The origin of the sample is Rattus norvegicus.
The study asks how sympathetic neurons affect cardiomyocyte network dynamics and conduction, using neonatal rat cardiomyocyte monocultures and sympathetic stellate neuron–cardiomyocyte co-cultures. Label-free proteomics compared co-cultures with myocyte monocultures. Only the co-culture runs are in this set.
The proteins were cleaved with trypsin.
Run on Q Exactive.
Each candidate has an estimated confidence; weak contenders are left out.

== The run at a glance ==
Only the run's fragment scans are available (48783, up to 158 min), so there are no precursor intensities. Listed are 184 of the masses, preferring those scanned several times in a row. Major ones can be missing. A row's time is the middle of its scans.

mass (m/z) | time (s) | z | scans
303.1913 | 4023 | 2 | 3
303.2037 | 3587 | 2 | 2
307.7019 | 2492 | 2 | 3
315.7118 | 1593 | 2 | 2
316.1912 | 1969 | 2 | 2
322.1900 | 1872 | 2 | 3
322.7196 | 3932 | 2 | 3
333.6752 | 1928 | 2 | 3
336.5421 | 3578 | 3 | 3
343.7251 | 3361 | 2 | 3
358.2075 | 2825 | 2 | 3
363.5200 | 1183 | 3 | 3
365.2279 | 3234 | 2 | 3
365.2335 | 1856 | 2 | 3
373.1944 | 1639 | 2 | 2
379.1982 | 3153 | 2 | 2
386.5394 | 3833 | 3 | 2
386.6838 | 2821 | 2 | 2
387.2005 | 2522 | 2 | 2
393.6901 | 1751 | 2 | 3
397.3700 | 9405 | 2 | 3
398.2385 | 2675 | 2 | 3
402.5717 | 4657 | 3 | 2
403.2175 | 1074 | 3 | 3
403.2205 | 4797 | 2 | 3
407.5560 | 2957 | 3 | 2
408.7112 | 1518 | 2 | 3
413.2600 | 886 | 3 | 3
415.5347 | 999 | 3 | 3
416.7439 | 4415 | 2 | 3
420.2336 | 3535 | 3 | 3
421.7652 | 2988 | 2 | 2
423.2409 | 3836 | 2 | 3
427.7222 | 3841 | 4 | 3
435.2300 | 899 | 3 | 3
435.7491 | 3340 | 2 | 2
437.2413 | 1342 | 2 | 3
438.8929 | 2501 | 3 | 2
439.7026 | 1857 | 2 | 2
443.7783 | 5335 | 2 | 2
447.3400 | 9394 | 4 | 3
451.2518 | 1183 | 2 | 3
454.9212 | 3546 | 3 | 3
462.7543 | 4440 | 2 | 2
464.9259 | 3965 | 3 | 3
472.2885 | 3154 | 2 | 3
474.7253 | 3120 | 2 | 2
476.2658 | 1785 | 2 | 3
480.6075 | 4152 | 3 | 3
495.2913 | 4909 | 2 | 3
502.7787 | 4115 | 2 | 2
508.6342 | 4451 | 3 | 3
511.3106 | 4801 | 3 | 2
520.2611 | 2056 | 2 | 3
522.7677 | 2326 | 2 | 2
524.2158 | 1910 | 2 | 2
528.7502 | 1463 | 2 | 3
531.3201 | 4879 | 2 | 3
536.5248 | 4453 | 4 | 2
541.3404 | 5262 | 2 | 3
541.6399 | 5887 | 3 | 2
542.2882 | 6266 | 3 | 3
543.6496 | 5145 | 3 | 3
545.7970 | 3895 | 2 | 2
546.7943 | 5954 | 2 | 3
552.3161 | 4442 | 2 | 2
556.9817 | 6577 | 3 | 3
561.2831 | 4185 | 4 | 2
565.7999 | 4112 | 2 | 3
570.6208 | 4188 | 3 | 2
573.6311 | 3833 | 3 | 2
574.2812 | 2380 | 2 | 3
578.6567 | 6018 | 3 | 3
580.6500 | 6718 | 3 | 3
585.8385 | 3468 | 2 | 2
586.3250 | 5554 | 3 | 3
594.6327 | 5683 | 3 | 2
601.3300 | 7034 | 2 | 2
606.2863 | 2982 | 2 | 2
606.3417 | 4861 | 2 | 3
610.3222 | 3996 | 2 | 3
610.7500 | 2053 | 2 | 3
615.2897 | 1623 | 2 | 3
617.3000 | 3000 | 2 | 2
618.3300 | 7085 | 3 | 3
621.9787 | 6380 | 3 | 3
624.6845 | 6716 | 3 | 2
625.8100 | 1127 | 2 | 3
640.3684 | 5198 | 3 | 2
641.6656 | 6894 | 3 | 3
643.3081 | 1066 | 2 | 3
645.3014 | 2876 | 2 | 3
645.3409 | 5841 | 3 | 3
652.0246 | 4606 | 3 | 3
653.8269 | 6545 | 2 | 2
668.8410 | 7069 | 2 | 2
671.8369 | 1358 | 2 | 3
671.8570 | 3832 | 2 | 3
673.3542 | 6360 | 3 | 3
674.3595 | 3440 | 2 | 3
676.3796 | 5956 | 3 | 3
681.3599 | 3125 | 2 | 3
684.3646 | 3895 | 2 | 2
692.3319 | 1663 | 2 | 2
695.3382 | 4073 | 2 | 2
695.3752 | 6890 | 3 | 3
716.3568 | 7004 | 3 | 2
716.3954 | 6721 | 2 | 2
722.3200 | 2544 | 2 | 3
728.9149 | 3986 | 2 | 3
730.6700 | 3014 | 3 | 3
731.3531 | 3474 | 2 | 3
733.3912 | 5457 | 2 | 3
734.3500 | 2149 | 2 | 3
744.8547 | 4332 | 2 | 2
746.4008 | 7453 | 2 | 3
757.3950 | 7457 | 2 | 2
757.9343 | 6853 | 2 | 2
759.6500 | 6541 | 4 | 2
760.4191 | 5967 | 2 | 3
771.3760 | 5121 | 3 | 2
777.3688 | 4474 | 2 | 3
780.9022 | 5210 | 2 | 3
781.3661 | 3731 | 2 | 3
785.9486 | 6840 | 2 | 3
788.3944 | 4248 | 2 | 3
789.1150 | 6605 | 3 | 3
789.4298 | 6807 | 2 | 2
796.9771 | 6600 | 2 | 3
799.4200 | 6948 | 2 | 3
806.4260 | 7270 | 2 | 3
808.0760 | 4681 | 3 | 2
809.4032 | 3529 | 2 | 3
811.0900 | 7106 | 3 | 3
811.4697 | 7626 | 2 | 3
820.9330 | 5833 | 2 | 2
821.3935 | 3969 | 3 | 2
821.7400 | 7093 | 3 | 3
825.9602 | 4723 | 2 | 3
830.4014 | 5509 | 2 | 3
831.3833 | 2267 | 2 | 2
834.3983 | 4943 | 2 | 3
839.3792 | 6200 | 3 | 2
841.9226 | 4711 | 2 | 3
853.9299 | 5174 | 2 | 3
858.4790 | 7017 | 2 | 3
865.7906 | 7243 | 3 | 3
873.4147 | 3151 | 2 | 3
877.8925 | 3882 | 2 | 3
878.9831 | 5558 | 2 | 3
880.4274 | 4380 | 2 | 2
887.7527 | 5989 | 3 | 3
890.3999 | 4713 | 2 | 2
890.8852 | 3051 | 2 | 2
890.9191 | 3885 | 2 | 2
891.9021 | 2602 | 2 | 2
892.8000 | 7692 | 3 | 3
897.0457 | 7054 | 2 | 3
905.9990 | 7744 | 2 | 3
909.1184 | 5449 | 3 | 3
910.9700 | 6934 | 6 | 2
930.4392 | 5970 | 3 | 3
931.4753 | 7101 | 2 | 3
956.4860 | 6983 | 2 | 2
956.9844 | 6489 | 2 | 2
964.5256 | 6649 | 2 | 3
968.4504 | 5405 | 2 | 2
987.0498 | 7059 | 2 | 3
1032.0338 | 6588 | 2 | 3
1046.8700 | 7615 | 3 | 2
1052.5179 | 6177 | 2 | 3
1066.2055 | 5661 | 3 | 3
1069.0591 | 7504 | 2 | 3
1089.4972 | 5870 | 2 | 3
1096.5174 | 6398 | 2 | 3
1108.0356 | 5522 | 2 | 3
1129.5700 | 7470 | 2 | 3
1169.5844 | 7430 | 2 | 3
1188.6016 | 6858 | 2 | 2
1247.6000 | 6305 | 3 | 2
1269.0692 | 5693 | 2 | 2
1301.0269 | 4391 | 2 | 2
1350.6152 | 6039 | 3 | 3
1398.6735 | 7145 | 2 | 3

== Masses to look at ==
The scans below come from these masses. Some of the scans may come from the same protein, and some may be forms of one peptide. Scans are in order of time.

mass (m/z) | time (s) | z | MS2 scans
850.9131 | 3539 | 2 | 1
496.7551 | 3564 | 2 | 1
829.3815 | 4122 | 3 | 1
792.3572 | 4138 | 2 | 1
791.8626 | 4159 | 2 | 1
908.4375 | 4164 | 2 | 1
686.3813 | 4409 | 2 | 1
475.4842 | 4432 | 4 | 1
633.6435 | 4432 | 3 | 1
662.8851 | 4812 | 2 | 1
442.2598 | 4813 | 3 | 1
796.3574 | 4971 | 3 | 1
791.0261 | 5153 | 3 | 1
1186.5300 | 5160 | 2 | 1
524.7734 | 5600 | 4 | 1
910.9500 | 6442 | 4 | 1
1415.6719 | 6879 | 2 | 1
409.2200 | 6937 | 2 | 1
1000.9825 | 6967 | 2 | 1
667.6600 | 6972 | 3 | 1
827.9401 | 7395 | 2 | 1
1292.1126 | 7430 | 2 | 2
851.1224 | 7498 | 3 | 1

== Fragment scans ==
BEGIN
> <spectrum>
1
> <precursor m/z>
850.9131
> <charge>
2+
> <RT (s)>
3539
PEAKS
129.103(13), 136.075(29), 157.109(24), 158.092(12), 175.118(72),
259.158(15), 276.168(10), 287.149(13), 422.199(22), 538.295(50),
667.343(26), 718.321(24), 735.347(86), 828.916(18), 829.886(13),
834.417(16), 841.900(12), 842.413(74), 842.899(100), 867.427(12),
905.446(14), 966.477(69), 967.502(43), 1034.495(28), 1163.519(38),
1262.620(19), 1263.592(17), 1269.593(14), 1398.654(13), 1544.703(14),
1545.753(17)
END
Ranking: {"RFQSTDVAEEVYTR": 0.99}
Source protein: Guanine deaminase (Gda, Q9WTT6)
Peak annotations: 136.075 is immonium Y | 157.109 is y1-H2O | 158.092 is y1-NH3 | 175.118 is y1 | 276.168 is y2 | 287.149 is b2-NH3 | 422.199 is y3-NH3 | 538.295 is y4 | 667.343 is y5 | 718.321 is b6-NH3 | 735.347 is b6 | 834.417 is b7 | 841.900 is prec-H2O++ | 842.413 is prec-NH3++ | 867.427 is y7 | 905.446 is b8 | 966.477 is y8 | 1034.495 is b9 | 1163.519 is b10 | 1262.620 is b11 | 1269.593 is y11 | 1544.703 is y13

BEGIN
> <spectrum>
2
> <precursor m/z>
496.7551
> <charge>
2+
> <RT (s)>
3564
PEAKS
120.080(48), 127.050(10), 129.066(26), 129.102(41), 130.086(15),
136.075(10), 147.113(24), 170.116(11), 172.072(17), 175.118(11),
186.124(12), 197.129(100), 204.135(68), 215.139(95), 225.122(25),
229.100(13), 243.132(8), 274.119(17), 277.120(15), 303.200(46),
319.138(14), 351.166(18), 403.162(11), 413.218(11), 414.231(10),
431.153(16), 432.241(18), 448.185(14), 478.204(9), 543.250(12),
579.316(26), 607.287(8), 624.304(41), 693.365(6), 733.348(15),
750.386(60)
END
Ranking: {"EIGNFEVGK": 0.99}
Source protein: Guanine deaminase (Gda, Q9WTT6)
Peak annotations: 120.080 is immonium F | 129.102 is y1-H2O | 130.086 is y1-NH3 | 147.113 is y1 | 172.072 is internal GN | 186.124 is y2-H2O | 204.135 is y2 | 215.139 is a2 | 225.122 is b2-H2O | 243.132 is b2 | 277.120 is internal FE | 303.200 is y3 | 319.138 is internal GNF | 414.231 is y4-H2O | 432.241 is y4 | 448.185 is internal GNFE | 543.250 is b5-H2O | 579.316 is y5 | 693.365 is y6 | 733.348 is y7-NH3 | 750.386 is y7

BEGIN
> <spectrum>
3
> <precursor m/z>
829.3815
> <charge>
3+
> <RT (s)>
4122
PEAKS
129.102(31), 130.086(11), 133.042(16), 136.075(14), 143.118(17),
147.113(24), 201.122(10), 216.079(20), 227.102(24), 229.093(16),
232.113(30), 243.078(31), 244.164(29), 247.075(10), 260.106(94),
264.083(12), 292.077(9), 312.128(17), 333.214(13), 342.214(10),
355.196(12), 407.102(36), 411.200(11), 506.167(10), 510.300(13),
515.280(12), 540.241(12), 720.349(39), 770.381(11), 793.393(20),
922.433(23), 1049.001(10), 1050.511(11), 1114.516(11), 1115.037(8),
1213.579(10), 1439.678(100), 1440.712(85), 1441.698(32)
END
Ranking: {"VC[+57.0215]MDLNNTVPEYKETTEESVK": 0.90}
Source protein: Guanine deaminase (Gda, Q9WTT6)
Peak annotations: 129.102 is y1-H2O | 130.086 is y1-NH3 | 133.042 is immonium C(cam) | 136.075 is immonium Y | 147.113 is y1 | 201.122 is internal TV | 227.102 is internal PE | 229.093 is internal NN | 232.113 is a2 | 247.075 is internal MD | 260.106 is b2 | 264.083 is internal C[+57.0215]M-CO | 292.077 is internal C[+57.0215]M | 333.214 is y3 | 407.102 is internal C[+57.0215]MD | 506.167 is b4 | 720.349 is y12++ | 793.393 is y7 | 922.433 is y8 | 1050.511 is y9 | 1213.579 is y10 | 1439.678 is y12

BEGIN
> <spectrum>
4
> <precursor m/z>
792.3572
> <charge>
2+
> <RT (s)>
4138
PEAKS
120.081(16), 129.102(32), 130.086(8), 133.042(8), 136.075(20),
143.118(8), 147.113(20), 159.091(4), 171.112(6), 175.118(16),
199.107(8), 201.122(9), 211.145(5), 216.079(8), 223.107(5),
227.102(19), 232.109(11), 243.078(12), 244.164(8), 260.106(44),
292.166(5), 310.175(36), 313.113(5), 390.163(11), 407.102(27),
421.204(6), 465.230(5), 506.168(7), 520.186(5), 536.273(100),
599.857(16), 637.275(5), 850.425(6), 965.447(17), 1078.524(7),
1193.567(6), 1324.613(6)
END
Relative to scan 3, this peptide measures about 902.42 Da lighter. Shared peaks include that scan's b2, b4 and y1.
Ranking: {"VC[+57.0215]MDLN[+0.9840]NTVPEYK": 0.90, "VC[+57.0215]MDLNN[+0.9840]TVPEYK": 0.05}
Source protein: Guanine deaminase (Gda, Q9WTT6)
Peak annotations (best match): 129.102 is y1-H2O | 130.086 is y1-NH3 | 133.042 is immonium C(cam) | 136.075 is immonium Y | 147.113 is y1 | 199.107 is internal PE-CO | 201.122 is internal TV | 227.102 is internal PE | 232.109 is a2 | 260.106 is b2 | 292.166 is y2-H2O | 310.175 is y2 | 390.163 is internal PEY | 407.102 is internal C[+57.0215]MD | 421.204 is y3-H2O | 506.168 is b4 | 520.186 is internal C[+57.0215]MDL | 536.273 is y4 | 850.425 is y7 | 965.447 is y8 | 1078.524 is y9 | 1193.567 is y10 | 1324.613 is y11

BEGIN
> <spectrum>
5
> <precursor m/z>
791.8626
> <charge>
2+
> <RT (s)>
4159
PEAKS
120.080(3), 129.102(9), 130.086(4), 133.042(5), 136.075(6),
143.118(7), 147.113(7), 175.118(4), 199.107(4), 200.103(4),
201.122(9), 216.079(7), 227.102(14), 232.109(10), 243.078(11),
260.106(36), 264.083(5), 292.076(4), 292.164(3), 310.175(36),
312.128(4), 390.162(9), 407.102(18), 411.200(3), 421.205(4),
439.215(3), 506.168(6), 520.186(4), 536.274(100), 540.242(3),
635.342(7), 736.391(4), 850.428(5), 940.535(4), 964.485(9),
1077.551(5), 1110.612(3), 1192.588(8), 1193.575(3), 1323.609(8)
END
Compared with scan 4, the neutral mass is about 0.99 Da lighter. Recurring here: that scan's b2, b4, y1, y2, y4 and y7. Shifted by that mass: scan 4's y9 to 1077.551, y10 to 1192.588, y11 to 1323.609.
Ranking: {"VC[+57.0215]MDLNNTVPEYK": 0.99}
Source protein: Guanine deaminase (Gda, Q9WTT6)
Peak annotations: 129.102 is y1-H2O | 130.086 is y1-NH3 | 133.042 is immonium C(cam) | 136.075 is immonium Y | 147.113 is y1 | 199.107 is internal PE-CO | 201.122 is internal TV | 227.102 is internal PE | 232.109 is a2 | 260.106 is b2 | 264.083 is internal C[+57.0215]M-CO | 292.076 is internal C[+57.0215]M | 292.164 is y2-H2O | 310.175 is y2 | 407.102 is internal C[+57.0215]MD | 421.205 is y3-H2O | 439.215 is y3 | 506.168 is b4 | 520.186 is internal C[+57.0215]MDL | 536.274 is y4 | 635.342 is y5 | 736.391 is y6 | 850.428 is y7 | 964.485 is y8 | 1077.551 is y9 | 1192.588 is y10 | 1323.609 is y11

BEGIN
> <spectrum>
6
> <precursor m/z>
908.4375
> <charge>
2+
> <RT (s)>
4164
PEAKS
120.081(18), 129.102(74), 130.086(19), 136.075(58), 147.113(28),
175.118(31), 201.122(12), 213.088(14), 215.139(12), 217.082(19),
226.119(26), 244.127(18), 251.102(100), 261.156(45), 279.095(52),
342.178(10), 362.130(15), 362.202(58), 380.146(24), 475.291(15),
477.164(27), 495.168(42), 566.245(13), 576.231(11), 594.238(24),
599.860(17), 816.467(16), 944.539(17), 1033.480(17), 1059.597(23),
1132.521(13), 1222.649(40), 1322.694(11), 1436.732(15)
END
Ranking: {"N[+0.9840]YTDVYDKNNLLTNK": 0.98}
Source protein: Guanine deaminase (Gda, Q9WTT6)
Peak annotations: 129.102 is y1-H2O | 130.086 is y1-NH3 | 136.075 is immonium Y | 147.113 is y1 | 215.139 is internal LT | 217.082 is internal TD | 244.127 is y2-NH3 | 251.102 is a2 | 261.156 is y2 | 279.095 is b2 | 342.178 is internal NNL | 362.130 is b3-H2O | 362.202 is y3 | 380.146 is b3 | 475.291 is y4 | 477.164 is b4-H2O | 495.168 is b4 | 566.245 is a5 | 576.231 is b5-H2O | 594.238 is b5 | 816.467 is y7 | 944.539 is y8 | 1059.597 is y9 | 1222.649 is y10 | 1436.732 is y12

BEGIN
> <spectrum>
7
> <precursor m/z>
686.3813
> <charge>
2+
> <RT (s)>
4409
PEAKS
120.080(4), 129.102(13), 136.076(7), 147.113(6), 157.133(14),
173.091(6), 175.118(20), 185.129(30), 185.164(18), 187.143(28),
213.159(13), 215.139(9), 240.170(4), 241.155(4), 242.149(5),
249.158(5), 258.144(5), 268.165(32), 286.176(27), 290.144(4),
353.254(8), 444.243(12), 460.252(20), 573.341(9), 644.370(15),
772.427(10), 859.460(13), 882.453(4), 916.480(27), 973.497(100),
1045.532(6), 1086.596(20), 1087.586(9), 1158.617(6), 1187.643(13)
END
Ranking: {"LATLGGSQALGLDR": 0.99}
Source protein: Guanine deaminase (Gda, Q9WTT6)
Peak annotations: 157.133 is a2 | 173.091 is internal AT | 175.118 is y1 | 185.129 is b2 | 187.143 is internal TL-CO | 215.139 is internal TL | 242.149 is internal ALG | 268.165 is b3-H2O | 286.176 is b3 | 290.144 is y2 | 460.252 is y4 | 573.341 is y5 | 644.370 is y6 | 772.427 is y7 | 859.460 is y8 | 916.480 is y9 | 973.497 is y10 | 1086.596 is y11 | 1187.643 is y12

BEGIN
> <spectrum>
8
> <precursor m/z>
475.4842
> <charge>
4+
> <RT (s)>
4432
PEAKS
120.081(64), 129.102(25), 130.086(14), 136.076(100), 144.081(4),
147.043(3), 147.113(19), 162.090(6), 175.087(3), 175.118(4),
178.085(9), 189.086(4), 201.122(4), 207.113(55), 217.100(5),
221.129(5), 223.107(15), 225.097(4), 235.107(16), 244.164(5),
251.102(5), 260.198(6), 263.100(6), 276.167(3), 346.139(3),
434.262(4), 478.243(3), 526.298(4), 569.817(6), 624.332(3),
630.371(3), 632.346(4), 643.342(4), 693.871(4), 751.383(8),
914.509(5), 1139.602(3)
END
Ranking: {"YSFDTFSHQRPC[+57.0215]LLK": 0.99}
Source protein: Aldehyde dehydrogenase family 3 member A2 (Aldh3a2, P30839)
Peak annotations: 120.081 is immonium F | 129.102 is y1-H2O | 130.086 is y1-NH3 | 136.076 is immonium Y | 147.113 is y1 | 207.113 is internal SF-CO | 217.100 is internal SF-H2O | 223.107 is a2 | 225.097 is internal SH | 235.107 is internal SF | 251.102 is b2 | 260.198 is y2 | 526.298 is y8++ | 569.817 is y9++ | 630.371 is y5 | 643.342 is y10++ | 693.871 is y11++ | 751.383 is y12++ | 914.509 is y7

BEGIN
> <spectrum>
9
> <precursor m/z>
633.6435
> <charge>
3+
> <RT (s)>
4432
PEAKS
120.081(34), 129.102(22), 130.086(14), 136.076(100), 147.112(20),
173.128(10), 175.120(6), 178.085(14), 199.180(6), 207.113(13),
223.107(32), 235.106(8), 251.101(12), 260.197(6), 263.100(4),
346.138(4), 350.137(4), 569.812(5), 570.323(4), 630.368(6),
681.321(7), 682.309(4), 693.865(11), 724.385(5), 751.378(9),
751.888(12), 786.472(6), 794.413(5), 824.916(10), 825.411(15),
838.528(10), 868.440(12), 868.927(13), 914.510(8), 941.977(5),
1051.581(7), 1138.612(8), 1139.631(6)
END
Same neutral mass as scan 8, at another charge and at about the same time. Recurring here: scan 8's b2, y1, y2, y5, y7, y9++, y11++ and y12++.
Ranking: {"YSFDTFSHQRPC[+57.0215]LLK": 0.99}
Source protein: Aldehyde dehydrogenase family 3 member A2 (Aldh3a2, P30839)
Peak annotations: 120.081 is immonium F | 129.102 is y1-H2O | 130.086 is y1-NH3 | 136.076 is immonium Y | 147.112 is y1 | 207.113 is internal SF-CO | 223.107 is a2 | 235.106 is internal SF | 251.101 is b2 | 260.197 is y2 | 263.100 is internal FD | 350.137 is internal SFD | 569.812 is y9++ | 630.368 is y5 | 693.865 is y11++ | 751.378 is y12++ | 786.472 is y6 | 824.916 is y13++ | 825.411 is y13++ isotope | 868.440 is y14++ | 914.510 is y7 | 1051.581 is y8 | 1138.612 is y9

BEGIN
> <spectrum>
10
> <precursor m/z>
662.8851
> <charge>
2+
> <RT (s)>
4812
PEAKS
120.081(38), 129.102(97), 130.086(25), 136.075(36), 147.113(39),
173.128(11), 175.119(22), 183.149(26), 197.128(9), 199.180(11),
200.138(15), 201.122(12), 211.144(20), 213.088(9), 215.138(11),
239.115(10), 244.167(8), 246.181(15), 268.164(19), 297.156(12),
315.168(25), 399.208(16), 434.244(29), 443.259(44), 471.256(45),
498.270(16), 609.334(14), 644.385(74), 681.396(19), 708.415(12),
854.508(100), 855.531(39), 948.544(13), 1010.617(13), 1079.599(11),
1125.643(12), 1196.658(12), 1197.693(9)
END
Ranking: {"KADGVPLPIGMVK": 0.99}
Source protein: Intercellular adhesion molecule 1 (Icam1, Q00238)
Peak annotations: 129.102 is y1-H2O | 130.086 is y1-NH3 | 147.113 is y1 | 183.149 is internal PL-CO | 197.128 is internal VP | 200.138 is b2 | 211.144 is internal PL | 246.181 is y2 | 268.164 is internal PIG | 297.156 is b3-H2O | 315.168 is b3 | 399.208 is internal PIGM | 434.244 is y4 | 443.259 is a5 | 471.256 is b5 | 644.385 is y6 | 681.396 is b7 | 854.508 is y8 | 948.544 is b10 | 1010.617 is y10 | 1079.599 is b11 | 1125.643 is y11 | 1196.658 is y12

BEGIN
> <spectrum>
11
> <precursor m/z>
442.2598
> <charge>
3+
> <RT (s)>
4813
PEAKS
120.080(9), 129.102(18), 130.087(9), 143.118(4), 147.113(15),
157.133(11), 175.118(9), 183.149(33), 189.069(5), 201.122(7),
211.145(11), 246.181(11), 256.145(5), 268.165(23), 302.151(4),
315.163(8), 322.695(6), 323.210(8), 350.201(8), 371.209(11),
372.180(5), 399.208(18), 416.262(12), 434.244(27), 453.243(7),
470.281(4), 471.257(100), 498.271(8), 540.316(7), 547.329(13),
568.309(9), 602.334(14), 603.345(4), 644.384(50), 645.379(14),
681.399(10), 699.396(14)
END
Same neutral mass as scan 10, in a different charge state and at about the same time. The peaks in common include that scan's b3, b5, b7, y1, y2, y4 and y6.
Ranking: {"KADGVPLPIGMVK": 0.99}
Source protein: Intercellular adhesion molecule 1 (Icam1, Q00238)
Peak annotations: 129.102 is y1-H2O | 130.087 is y1-NH3 | 147.113 is y1 | 183.149 is internal PL-CO | 189.069 is internal GM | 211.145 is internal PL | 246.181 is y2 | 268.165 is internal PIG | 302.151 is internal IGM | 315.163 is b3 | 322.695 is y6++ | 399.208 is internal PIGM | 434.244 is y4 | 453.243 is b5-H2O | 471.257 is b5 | 498.271 is internal PIGMV | 540.316 is a6 | 547.329 is y5 | 568.309 is b6 | 644.384 is y6 | 681.399 is b7

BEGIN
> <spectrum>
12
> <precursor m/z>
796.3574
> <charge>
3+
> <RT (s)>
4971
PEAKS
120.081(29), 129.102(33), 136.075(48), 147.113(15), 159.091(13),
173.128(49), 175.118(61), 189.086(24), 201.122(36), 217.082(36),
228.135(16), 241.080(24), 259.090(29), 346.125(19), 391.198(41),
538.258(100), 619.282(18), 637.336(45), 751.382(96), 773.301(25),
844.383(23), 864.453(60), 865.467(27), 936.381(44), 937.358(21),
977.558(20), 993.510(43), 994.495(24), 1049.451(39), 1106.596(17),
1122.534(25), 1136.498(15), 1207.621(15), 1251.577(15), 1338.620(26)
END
Ranking: {"TVM[+15.9949]AHGC[+57.0215]YLSEEELNVFSER": 0.99}
Source protein: Guanine deaminase (Gda, Q9WTT6)
Peak annotations: 120.081 is immonium F | 136.075 is immonium Y | 173.128 is a2 | 175.118 is y1 | 189.086 is internal SE-CO | 201.122 is b2 | 217.082 is internal SE | 228.135 is internal LN | 241.080 is internal EE-H2O | 259.090 is internal EE | 346.125 is internal SEE | 391.198 is y3 | 538.258 is y4 | 637.336 is y5 | 751.382 is y6 | 773.301 is b7 | 864.453 is y7 | 936.381 is b8 | 993.510 is y8 | 1049.451 is b9 | 1122.534 is y9 | 1136.498 is b10 | 1251.577 is y10 | 1338.620 is y11

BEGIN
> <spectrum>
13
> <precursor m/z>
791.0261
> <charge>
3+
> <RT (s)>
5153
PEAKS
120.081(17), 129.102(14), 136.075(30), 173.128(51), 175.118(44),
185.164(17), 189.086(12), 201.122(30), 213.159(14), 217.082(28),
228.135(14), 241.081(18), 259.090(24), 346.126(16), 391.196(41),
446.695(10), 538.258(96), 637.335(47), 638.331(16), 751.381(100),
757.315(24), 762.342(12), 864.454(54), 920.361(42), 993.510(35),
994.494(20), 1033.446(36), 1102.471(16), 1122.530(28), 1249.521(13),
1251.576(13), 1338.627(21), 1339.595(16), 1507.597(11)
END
Compared with scan 12, this peptide measures about 15.99 Da lighter. The peaks in common include scan 12's y4, y5, y6, y7, y8, y9, y10 and y11. Shifted by that mass: scan 12's b7 to 757.315, b9 to 1033.446.
Ranking: {"TVMAHGC[+57.0215]YLSEEELNVFSER": 0.99}
Source protein: Guanine deaminase (Gda, Q9WTT6)
Peak annotations: 120.081 is immonium F | 136.075 is immonium Y | 173.128 is a2 | 175.118 is y1 | 189.086 is internal SE-CO | 201.122 is b2 | 217.082 is internal SE | 228.135 is internal LN | 241.081 is internal EE-H2O | 259.090 is internal EE | 391.196 is y3 | 538.258 is y4 | 637.335 is y5 | 751.381 is y6 | 757.315 is b7 | 864.454 is y7 | 920.361 is b8 | 993.510 is y8 | 1033.446 is b9 | 1102.471 is b10-H2O | 1122.530 is y9 | 1249.521 is b11 | 1251.576 is y10 | 1338.627 is y11 | 1507.597 is b13

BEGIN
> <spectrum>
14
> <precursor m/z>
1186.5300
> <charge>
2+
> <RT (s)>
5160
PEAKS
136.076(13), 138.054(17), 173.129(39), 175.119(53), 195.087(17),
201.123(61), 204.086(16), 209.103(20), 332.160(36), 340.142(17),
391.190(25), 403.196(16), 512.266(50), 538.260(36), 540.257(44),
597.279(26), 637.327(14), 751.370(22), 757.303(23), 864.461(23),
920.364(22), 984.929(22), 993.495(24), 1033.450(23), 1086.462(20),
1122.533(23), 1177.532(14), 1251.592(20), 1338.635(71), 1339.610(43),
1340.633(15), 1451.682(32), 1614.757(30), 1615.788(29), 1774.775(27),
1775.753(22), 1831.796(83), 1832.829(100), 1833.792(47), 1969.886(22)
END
Ranking: {"TVMAHGC[+57.0215]YLSEEELNVFSER at M+1": 0.99}
Source protein: Guanine deaminase (Gda, Q9WTT6)
Peak annotations: 136.076 is immonium Y | 173.129 is a2 | 175.119 is y1 | 195.087 is internal HG | 201.123 is b2 | 209.103 is internal AH | 332.160 is b3 | 340.142 is internal MAH | 391.190 is y3 | 403.196 is b4 | 538.260 is y4 | 540.257 is b5 | 597.279 is b6 | 637.327 is y5 | 751.370 is y6 | 757.303 is b7 | 864.461 is y7 | 920.364 is b8 | 984.929 is y16++ | 993.495 is y8 | 1033.450 is b9 | 1122.533 is y9 | 1177.532 is prec-NH3++ | 1251.592 is y10 | 1338.635 is y11 | 1451.682 is y12 | 1614.757 is y13 | 1774.775 is y14 | 1831.796 is y15 | 1833.792 is b16

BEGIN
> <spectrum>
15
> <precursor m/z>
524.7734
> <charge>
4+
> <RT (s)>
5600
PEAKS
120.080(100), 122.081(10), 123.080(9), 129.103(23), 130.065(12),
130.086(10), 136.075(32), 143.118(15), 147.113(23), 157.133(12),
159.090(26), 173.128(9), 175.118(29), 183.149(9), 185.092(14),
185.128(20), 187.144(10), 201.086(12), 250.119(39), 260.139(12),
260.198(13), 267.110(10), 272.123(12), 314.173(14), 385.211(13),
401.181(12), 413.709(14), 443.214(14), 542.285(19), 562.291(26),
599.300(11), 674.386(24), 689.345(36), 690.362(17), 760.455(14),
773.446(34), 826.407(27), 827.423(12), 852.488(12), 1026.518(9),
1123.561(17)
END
Ranking: {"LAEAVDFGAVPSLHFVHMR": 0.99}
Source protein: G-rich sequence factor 1 (Grsf1, A0A8I6G4I5)
Peak annotations: 120.080 is immonium F | 157.133 is a2 | 175.118 is y1 | 185.092 is internal PS | 185.128 is b2 | 201.086 is internal AE | 272.123 is internal AEA | 314.173 is b3 | 385.211 is b4 | 413.709 is y6++ | 443.214 is y3 | 542.285 is y4 | 562.291 is y9++ | 599.300 is b6 | 689.345 is y5 | 826.407 is y6 | 827.423 is b16++ | 1026.518 is y8 | 1123.561 is y9

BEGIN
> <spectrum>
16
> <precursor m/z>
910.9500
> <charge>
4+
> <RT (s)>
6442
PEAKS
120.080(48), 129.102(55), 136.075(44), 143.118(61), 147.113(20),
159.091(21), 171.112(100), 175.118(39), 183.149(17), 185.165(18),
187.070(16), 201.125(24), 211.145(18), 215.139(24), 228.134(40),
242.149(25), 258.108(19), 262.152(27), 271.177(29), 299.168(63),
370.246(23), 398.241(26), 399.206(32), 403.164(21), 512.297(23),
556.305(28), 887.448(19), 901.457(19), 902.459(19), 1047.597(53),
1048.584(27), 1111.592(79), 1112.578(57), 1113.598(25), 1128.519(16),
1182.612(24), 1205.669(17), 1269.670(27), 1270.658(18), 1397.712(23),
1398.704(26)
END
Ranking: no reliable match

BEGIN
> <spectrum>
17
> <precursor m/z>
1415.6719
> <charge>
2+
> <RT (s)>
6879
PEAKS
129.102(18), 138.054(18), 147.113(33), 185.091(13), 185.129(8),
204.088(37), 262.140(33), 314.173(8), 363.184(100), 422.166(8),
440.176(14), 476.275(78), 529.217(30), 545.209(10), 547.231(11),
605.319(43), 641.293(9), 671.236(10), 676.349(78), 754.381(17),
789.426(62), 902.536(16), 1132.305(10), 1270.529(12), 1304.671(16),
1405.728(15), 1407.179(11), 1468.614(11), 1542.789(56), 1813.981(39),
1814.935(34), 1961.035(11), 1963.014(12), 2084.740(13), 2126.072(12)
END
Ranking: {"N[+0.9840]GTTTAC[+57.0215]YFGTIHTDSSLILAEITDK": 0.90}
Source protein: Guanine deaminase (Gda, Q9WTT6)
Peak annotations: 129.102 is y1-H2O | 147.113 is y1 | 185.129 is internal LA | 262.140 is y2 | 314.173 is internal LAE | 363.184 is y3 | 476.275 is y4 | 529.217 is b6-H2O | 547.231 is b6 | 605.319 is y5 | 676.349 is y6 | 789.426 is y7 | 902.536 is y8 | 1270.529 is b12-H2O | 1304.671 is y12 | 1405.728 is y13 | 1407.179 is prec-NH3++ | 1542.789 is y14 | 1813.981 is y17 | 1961.035 is y18

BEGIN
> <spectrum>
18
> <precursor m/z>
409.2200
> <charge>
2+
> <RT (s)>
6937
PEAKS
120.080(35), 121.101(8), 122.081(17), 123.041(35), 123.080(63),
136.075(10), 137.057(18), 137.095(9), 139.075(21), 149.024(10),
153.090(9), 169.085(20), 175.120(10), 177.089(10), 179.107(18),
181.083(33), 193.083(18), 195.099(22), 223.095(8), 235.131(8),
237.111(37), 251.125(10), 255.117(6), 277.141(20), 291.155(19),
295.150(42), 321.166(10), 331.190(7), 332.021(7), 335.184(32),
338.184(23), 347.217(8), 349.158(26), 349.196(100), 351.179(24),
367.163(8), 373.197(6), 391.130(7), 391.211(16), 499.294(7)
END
Ranking: unassigned

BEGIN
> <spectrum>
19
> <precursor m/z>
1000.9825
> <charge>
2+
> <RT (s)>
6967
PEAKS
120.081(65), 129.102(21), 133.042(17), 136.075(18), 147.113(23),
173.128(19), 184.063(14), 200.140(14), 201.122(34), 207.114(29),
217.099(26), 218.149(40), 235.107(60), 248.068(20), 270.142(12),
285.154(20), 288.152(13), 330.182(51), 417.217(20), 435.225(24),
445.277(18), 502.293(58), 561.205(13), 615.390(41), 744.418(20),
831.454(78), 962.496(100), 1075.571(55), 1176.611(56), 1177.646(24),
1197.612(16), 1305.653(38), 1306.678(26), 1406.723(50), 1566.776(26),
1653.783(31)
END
Ranking: {"FSLSC[+57.0215]TETLMSELGNIAK": 0.99}
Source protein: Guanine deaminase (Gda, Q9WTT6)
Peak annotations: 120.081 is immonium F | 129.102 is y1-H2O | 133.042 is immonium C(cam) | 147.113 is y1 | 200.140 is y2-H2O | 201.122 is y2-NH3 | 207.114 is a2 | 217.099 is b2-H2O | 218.149 is y2 | 235.107 is b2 | 248.068 is internal SC[+57.0215] | 285.154 is internal LGN | 330.182 is b3-H2O | 417.217 is b4-H2O | 435.225 is b4 | 445.277 is y4 | 502.293 is y5 | 615.390 is y6 | 744.418 is y7 | 831.454 is y8 | 962.496 is y9 | 1075.571 is y10 | 1176.611 is y11 | 1305.653 is y12 | 1406.723 is y13 | 1566.776 is y14 | 1653.783 is y15

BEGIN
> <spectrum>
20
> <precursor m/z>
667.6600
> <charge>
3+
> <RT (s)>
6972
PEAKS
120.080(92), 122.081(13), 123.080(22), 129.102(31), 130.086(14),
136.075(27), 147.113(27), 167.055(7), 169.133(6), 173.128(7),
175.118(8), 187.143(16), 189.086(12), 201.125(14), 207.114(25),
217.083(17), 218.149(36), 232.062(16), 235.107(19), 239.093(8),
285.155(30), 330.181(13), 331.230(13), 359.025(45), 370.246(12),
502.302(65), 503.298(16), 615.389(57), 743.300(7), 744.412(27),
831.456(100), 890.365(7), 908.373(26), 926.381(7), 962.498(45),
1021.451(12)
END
The same neutral mass as scan 19, in a different charge state and at about the same time. Shared peaks include that scan's b2, y1, y2, y5, y6, y7, y8 and y9.
Ranking: {"FSLSC[+57.0215]TETLMSELGNIAK": 0.99}
Source protein: Guanine deaminase (Gda, Q9WTT6)
Peak annotations: 120.080 is immonium F | 129.102 is y1-H2O | 130.086 is y1-NH3 | 147.113 is y1 | 189.086 is internal SE-CO | 201.125 is y2-NH3 | 207.114 is a2 | 217.083 is internal SE | 218.149 is y2 | 235.107 is b2 | 285.155 is internal LGN | 330.181 is b3-H2O | 331.230 is y3 | 502.302 is y5 | 615.389 is y6 | 744.412 is y7 | 831.456 is y8 | 908.373 is b8-H2O | 926.381 is b8 | 962.498 is y9 | 1021.451 is b9-H2O

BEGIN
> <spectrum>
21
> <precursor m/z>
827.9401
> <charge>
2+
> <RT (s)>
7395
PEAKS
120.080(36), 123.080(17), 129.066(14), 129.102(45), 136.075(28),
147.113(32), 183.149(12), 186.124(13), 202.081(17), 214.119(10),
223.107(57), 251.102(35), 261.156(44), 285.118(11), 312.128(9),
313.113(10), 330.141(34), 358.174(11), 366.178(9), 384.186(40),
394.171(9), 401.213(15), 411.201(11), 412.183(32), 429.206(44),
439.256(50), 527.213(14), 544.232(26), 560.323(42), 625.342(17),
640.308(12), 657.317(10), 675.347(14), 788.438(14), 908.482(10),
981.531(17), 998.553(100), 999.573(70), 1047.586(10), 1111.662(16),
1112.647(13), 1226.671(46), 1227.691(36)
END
Ranking: {"AGSNVDLPLLDWLNK": 0.99}
Source protein: Guanine deaminase (Gda, Q9WTT6)
Peak annotations: 129.066 is b2 | 129.102 is y1-H2O | 147.113 is y1 | 186.124 is internal NV-CO | 202.081 is internal SN | 214.119 is internal NV | 261.156 is y2 | 312.128 is b4-H2O | 313.113 is b4-NH3 | 330.141 is b4 | 358.174 is internal GSNV | 401.213 is a5 | 411.201 is b5-H2O | 412.183 is b5-NH3 | 429.206 is b5 | 439.256 is internal DLPL | 527.213 is b6-NH3 | 544.232 is b6 | 560.323 is y4 | 657.317 is b7 | 675.347 is y5 | 788.438 is y6 | 981.531 is y8-NH3 | 998.553 is y8 | 1111.662 is y9 | 1226.671 is y10

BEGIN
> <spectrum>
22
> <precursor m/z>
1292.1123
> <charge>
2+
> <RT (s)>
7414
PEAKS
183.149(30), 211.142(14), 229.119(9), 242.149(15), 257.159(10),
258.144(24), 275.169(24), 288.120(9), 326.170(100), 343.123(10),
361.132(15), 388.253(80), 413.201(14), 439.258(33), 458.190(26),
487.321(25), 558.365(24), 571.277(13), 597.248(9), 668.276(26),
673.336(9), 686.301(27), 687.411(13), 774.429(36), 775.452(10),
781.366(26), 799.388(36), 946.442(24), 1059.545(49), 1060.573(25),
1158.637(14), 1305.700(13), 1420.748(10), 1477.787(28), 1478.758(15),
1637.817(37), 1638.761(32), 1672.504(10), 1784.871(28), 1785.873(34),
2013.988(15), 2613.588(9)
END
Ranking: {"ASDSPIDLFC[+57.0215]GDFVGDISEAVIQK": 0.99}
Source protein: Guanine deaminase (Gda, Q9WTT6)
Peak annotations: 229.119 is internal ID | 242.149 is internal IQ | 257.159 is y2-H2O | 258.144 is y2-NH3 | 275.169 is y2 | 288.120 is internal SEA | 326.170 is internal PID | 343.123 is b4-H2O | 361.132 is b4 | 388.253 is y3 | 413.201 is internal DSPI | 439.258 is internal PIDL | 458.190 is b5 | 487.321 is y4 | 558.365 is y5 | 571.277 is b6 | 668.276 is b7-H2O | 686.301 is b7 | 687.411 is y6 | 774.429 is y7 | 781.366 is b8-H2O | 799.388 is b8 | 946.442 is b9 | 1158.637 is y11 | 1305.700 is y12 | 1420.748 is y13 | 1784.871 is y16 | 1785.873 is y16 isotope

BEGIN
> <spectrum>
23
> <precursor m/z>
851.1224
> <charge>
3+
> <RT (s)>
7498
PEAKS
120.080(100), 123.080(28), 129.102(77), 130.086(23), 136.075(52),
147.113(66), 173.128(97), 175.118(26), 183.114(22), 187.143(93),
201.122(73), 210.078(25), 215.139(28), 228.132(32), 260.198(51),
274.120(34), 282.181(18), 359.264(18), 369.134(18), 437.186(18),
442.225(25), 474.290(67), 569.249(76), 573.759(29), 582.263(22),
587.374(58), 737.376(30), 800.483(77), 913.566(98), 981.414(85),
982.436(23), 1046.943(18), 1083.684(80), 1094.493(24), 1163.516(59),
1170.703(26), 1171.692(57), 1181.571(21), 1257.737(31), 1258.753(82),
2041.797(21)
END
Ranking: {"SIAHC[+57.0215]PNSNLSLSSGLLNVLDVLK": 0.99}
Source protein: Guanine deaminase (Gda, Q9WTT6)
Peak annotations: 129.102 is y1-H2O | 130.086 is y1-NH3 | 147.113 is y1 | 173.128 is a2 | 183.114 is b2-H2O | 201.122 is b2 | 228.132 is internal NL | 260.198 is y2 | 359.264 is y3 | 369.134 is internal AHC[+57.0215] | 442.225 is internal NVLD | 474.290 is y4 | 569.249 is b5 | 582.263 is b11-H2O++ | 587.374 is y5 | 800.483 is y7 | 913.566 is y8 | 981.414 is b9 | 1083.684 is y10 | 1094.493 is b10 | 1163.516 is b11-H2O | 1170.703 is y11 | 1257.737 is y12

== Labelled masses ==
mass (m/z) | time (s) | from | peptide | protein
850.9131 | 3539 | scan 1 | RFQSTDVAEEVYTR | Gda
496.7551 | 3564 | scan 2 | EIGNFEVGK | Gda
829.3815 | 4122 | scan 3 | VC[+57.0215]MDLNNTVPEYKETTEESVK | Gda
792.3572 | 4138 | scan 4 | VC[+57.0215]MDLN[+0.9840]NTVPEYK (site uncertain) | Gda
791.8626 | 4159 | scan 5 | VC[+57.0215]MDLNNTVPEYK | Gda
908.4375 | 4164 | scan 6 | N[+0.9840]YTDVYDKNNLLTNK | Gda
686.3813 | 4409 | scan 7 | LATLGGSQALGLDR | Gda
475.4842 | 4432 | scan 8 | YSFDTFSHQRPC[+57.0215]LLK | Aldh3a2
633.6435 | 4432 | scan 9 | YSFDTFSHQRPC[+57.0215]LLK | Aldh3a2
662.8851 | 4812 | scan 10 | KADGVPLPIGMVK | Icam1
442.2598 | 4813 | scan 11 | KADGVPLPIGMVK | Icam1
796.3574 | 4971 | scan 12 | TVM[+15.9949]AHGC[+57.0215]YLSEEELNVFSER | Gda
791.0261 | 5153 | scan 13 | TVMAHGC[+57.0215]YLSEEELNVFSER | Gda
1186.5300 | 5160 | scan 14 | TVMAHGC[+57.0215]YLSEEELNVFSER at M+1 | Gda
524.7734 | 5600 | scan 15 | LAEAVDFGAVPSLHFVHMR | Grsf1
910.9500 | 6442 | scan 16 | unknown | -
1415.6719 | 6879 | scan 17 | N[+0.9840]GTTTAC[+57.0215]YFGTIHTDSSLILAEITDK | Gda
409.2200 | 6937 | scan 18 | unknown | -
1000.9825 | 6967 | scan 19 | FSLSC[+57.0215]TETLMSELGNIAK | Gda
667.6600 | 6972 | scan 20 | FSLSC[+57.0215]TETLMSELGNIAK | Gda
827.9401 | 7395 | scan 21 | AGSNVDLPLLDWLNK | Gda
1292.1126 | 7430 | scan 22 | ASDSPIDLFC[+57.0215]GDFVGDISEAVIQK | Gda
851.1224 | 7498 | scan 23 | SIAHC[+57.0215]PNSNLSLSSGLLNVLDVLK | Gda

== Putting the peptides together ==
- Scans 1, 2, 3, 4, 5, 6, 7, 12, 13, 14, 17, 19, 20, 21, 22 and 23: 12 peptides of Guanine deaminase (Gda, Q9WTT6). These scans cover residues 91-105, 113-126, 134-159, 169-189, 214-231, 260-294, 297-320, 371-393 and 404-427 of its 454 residues.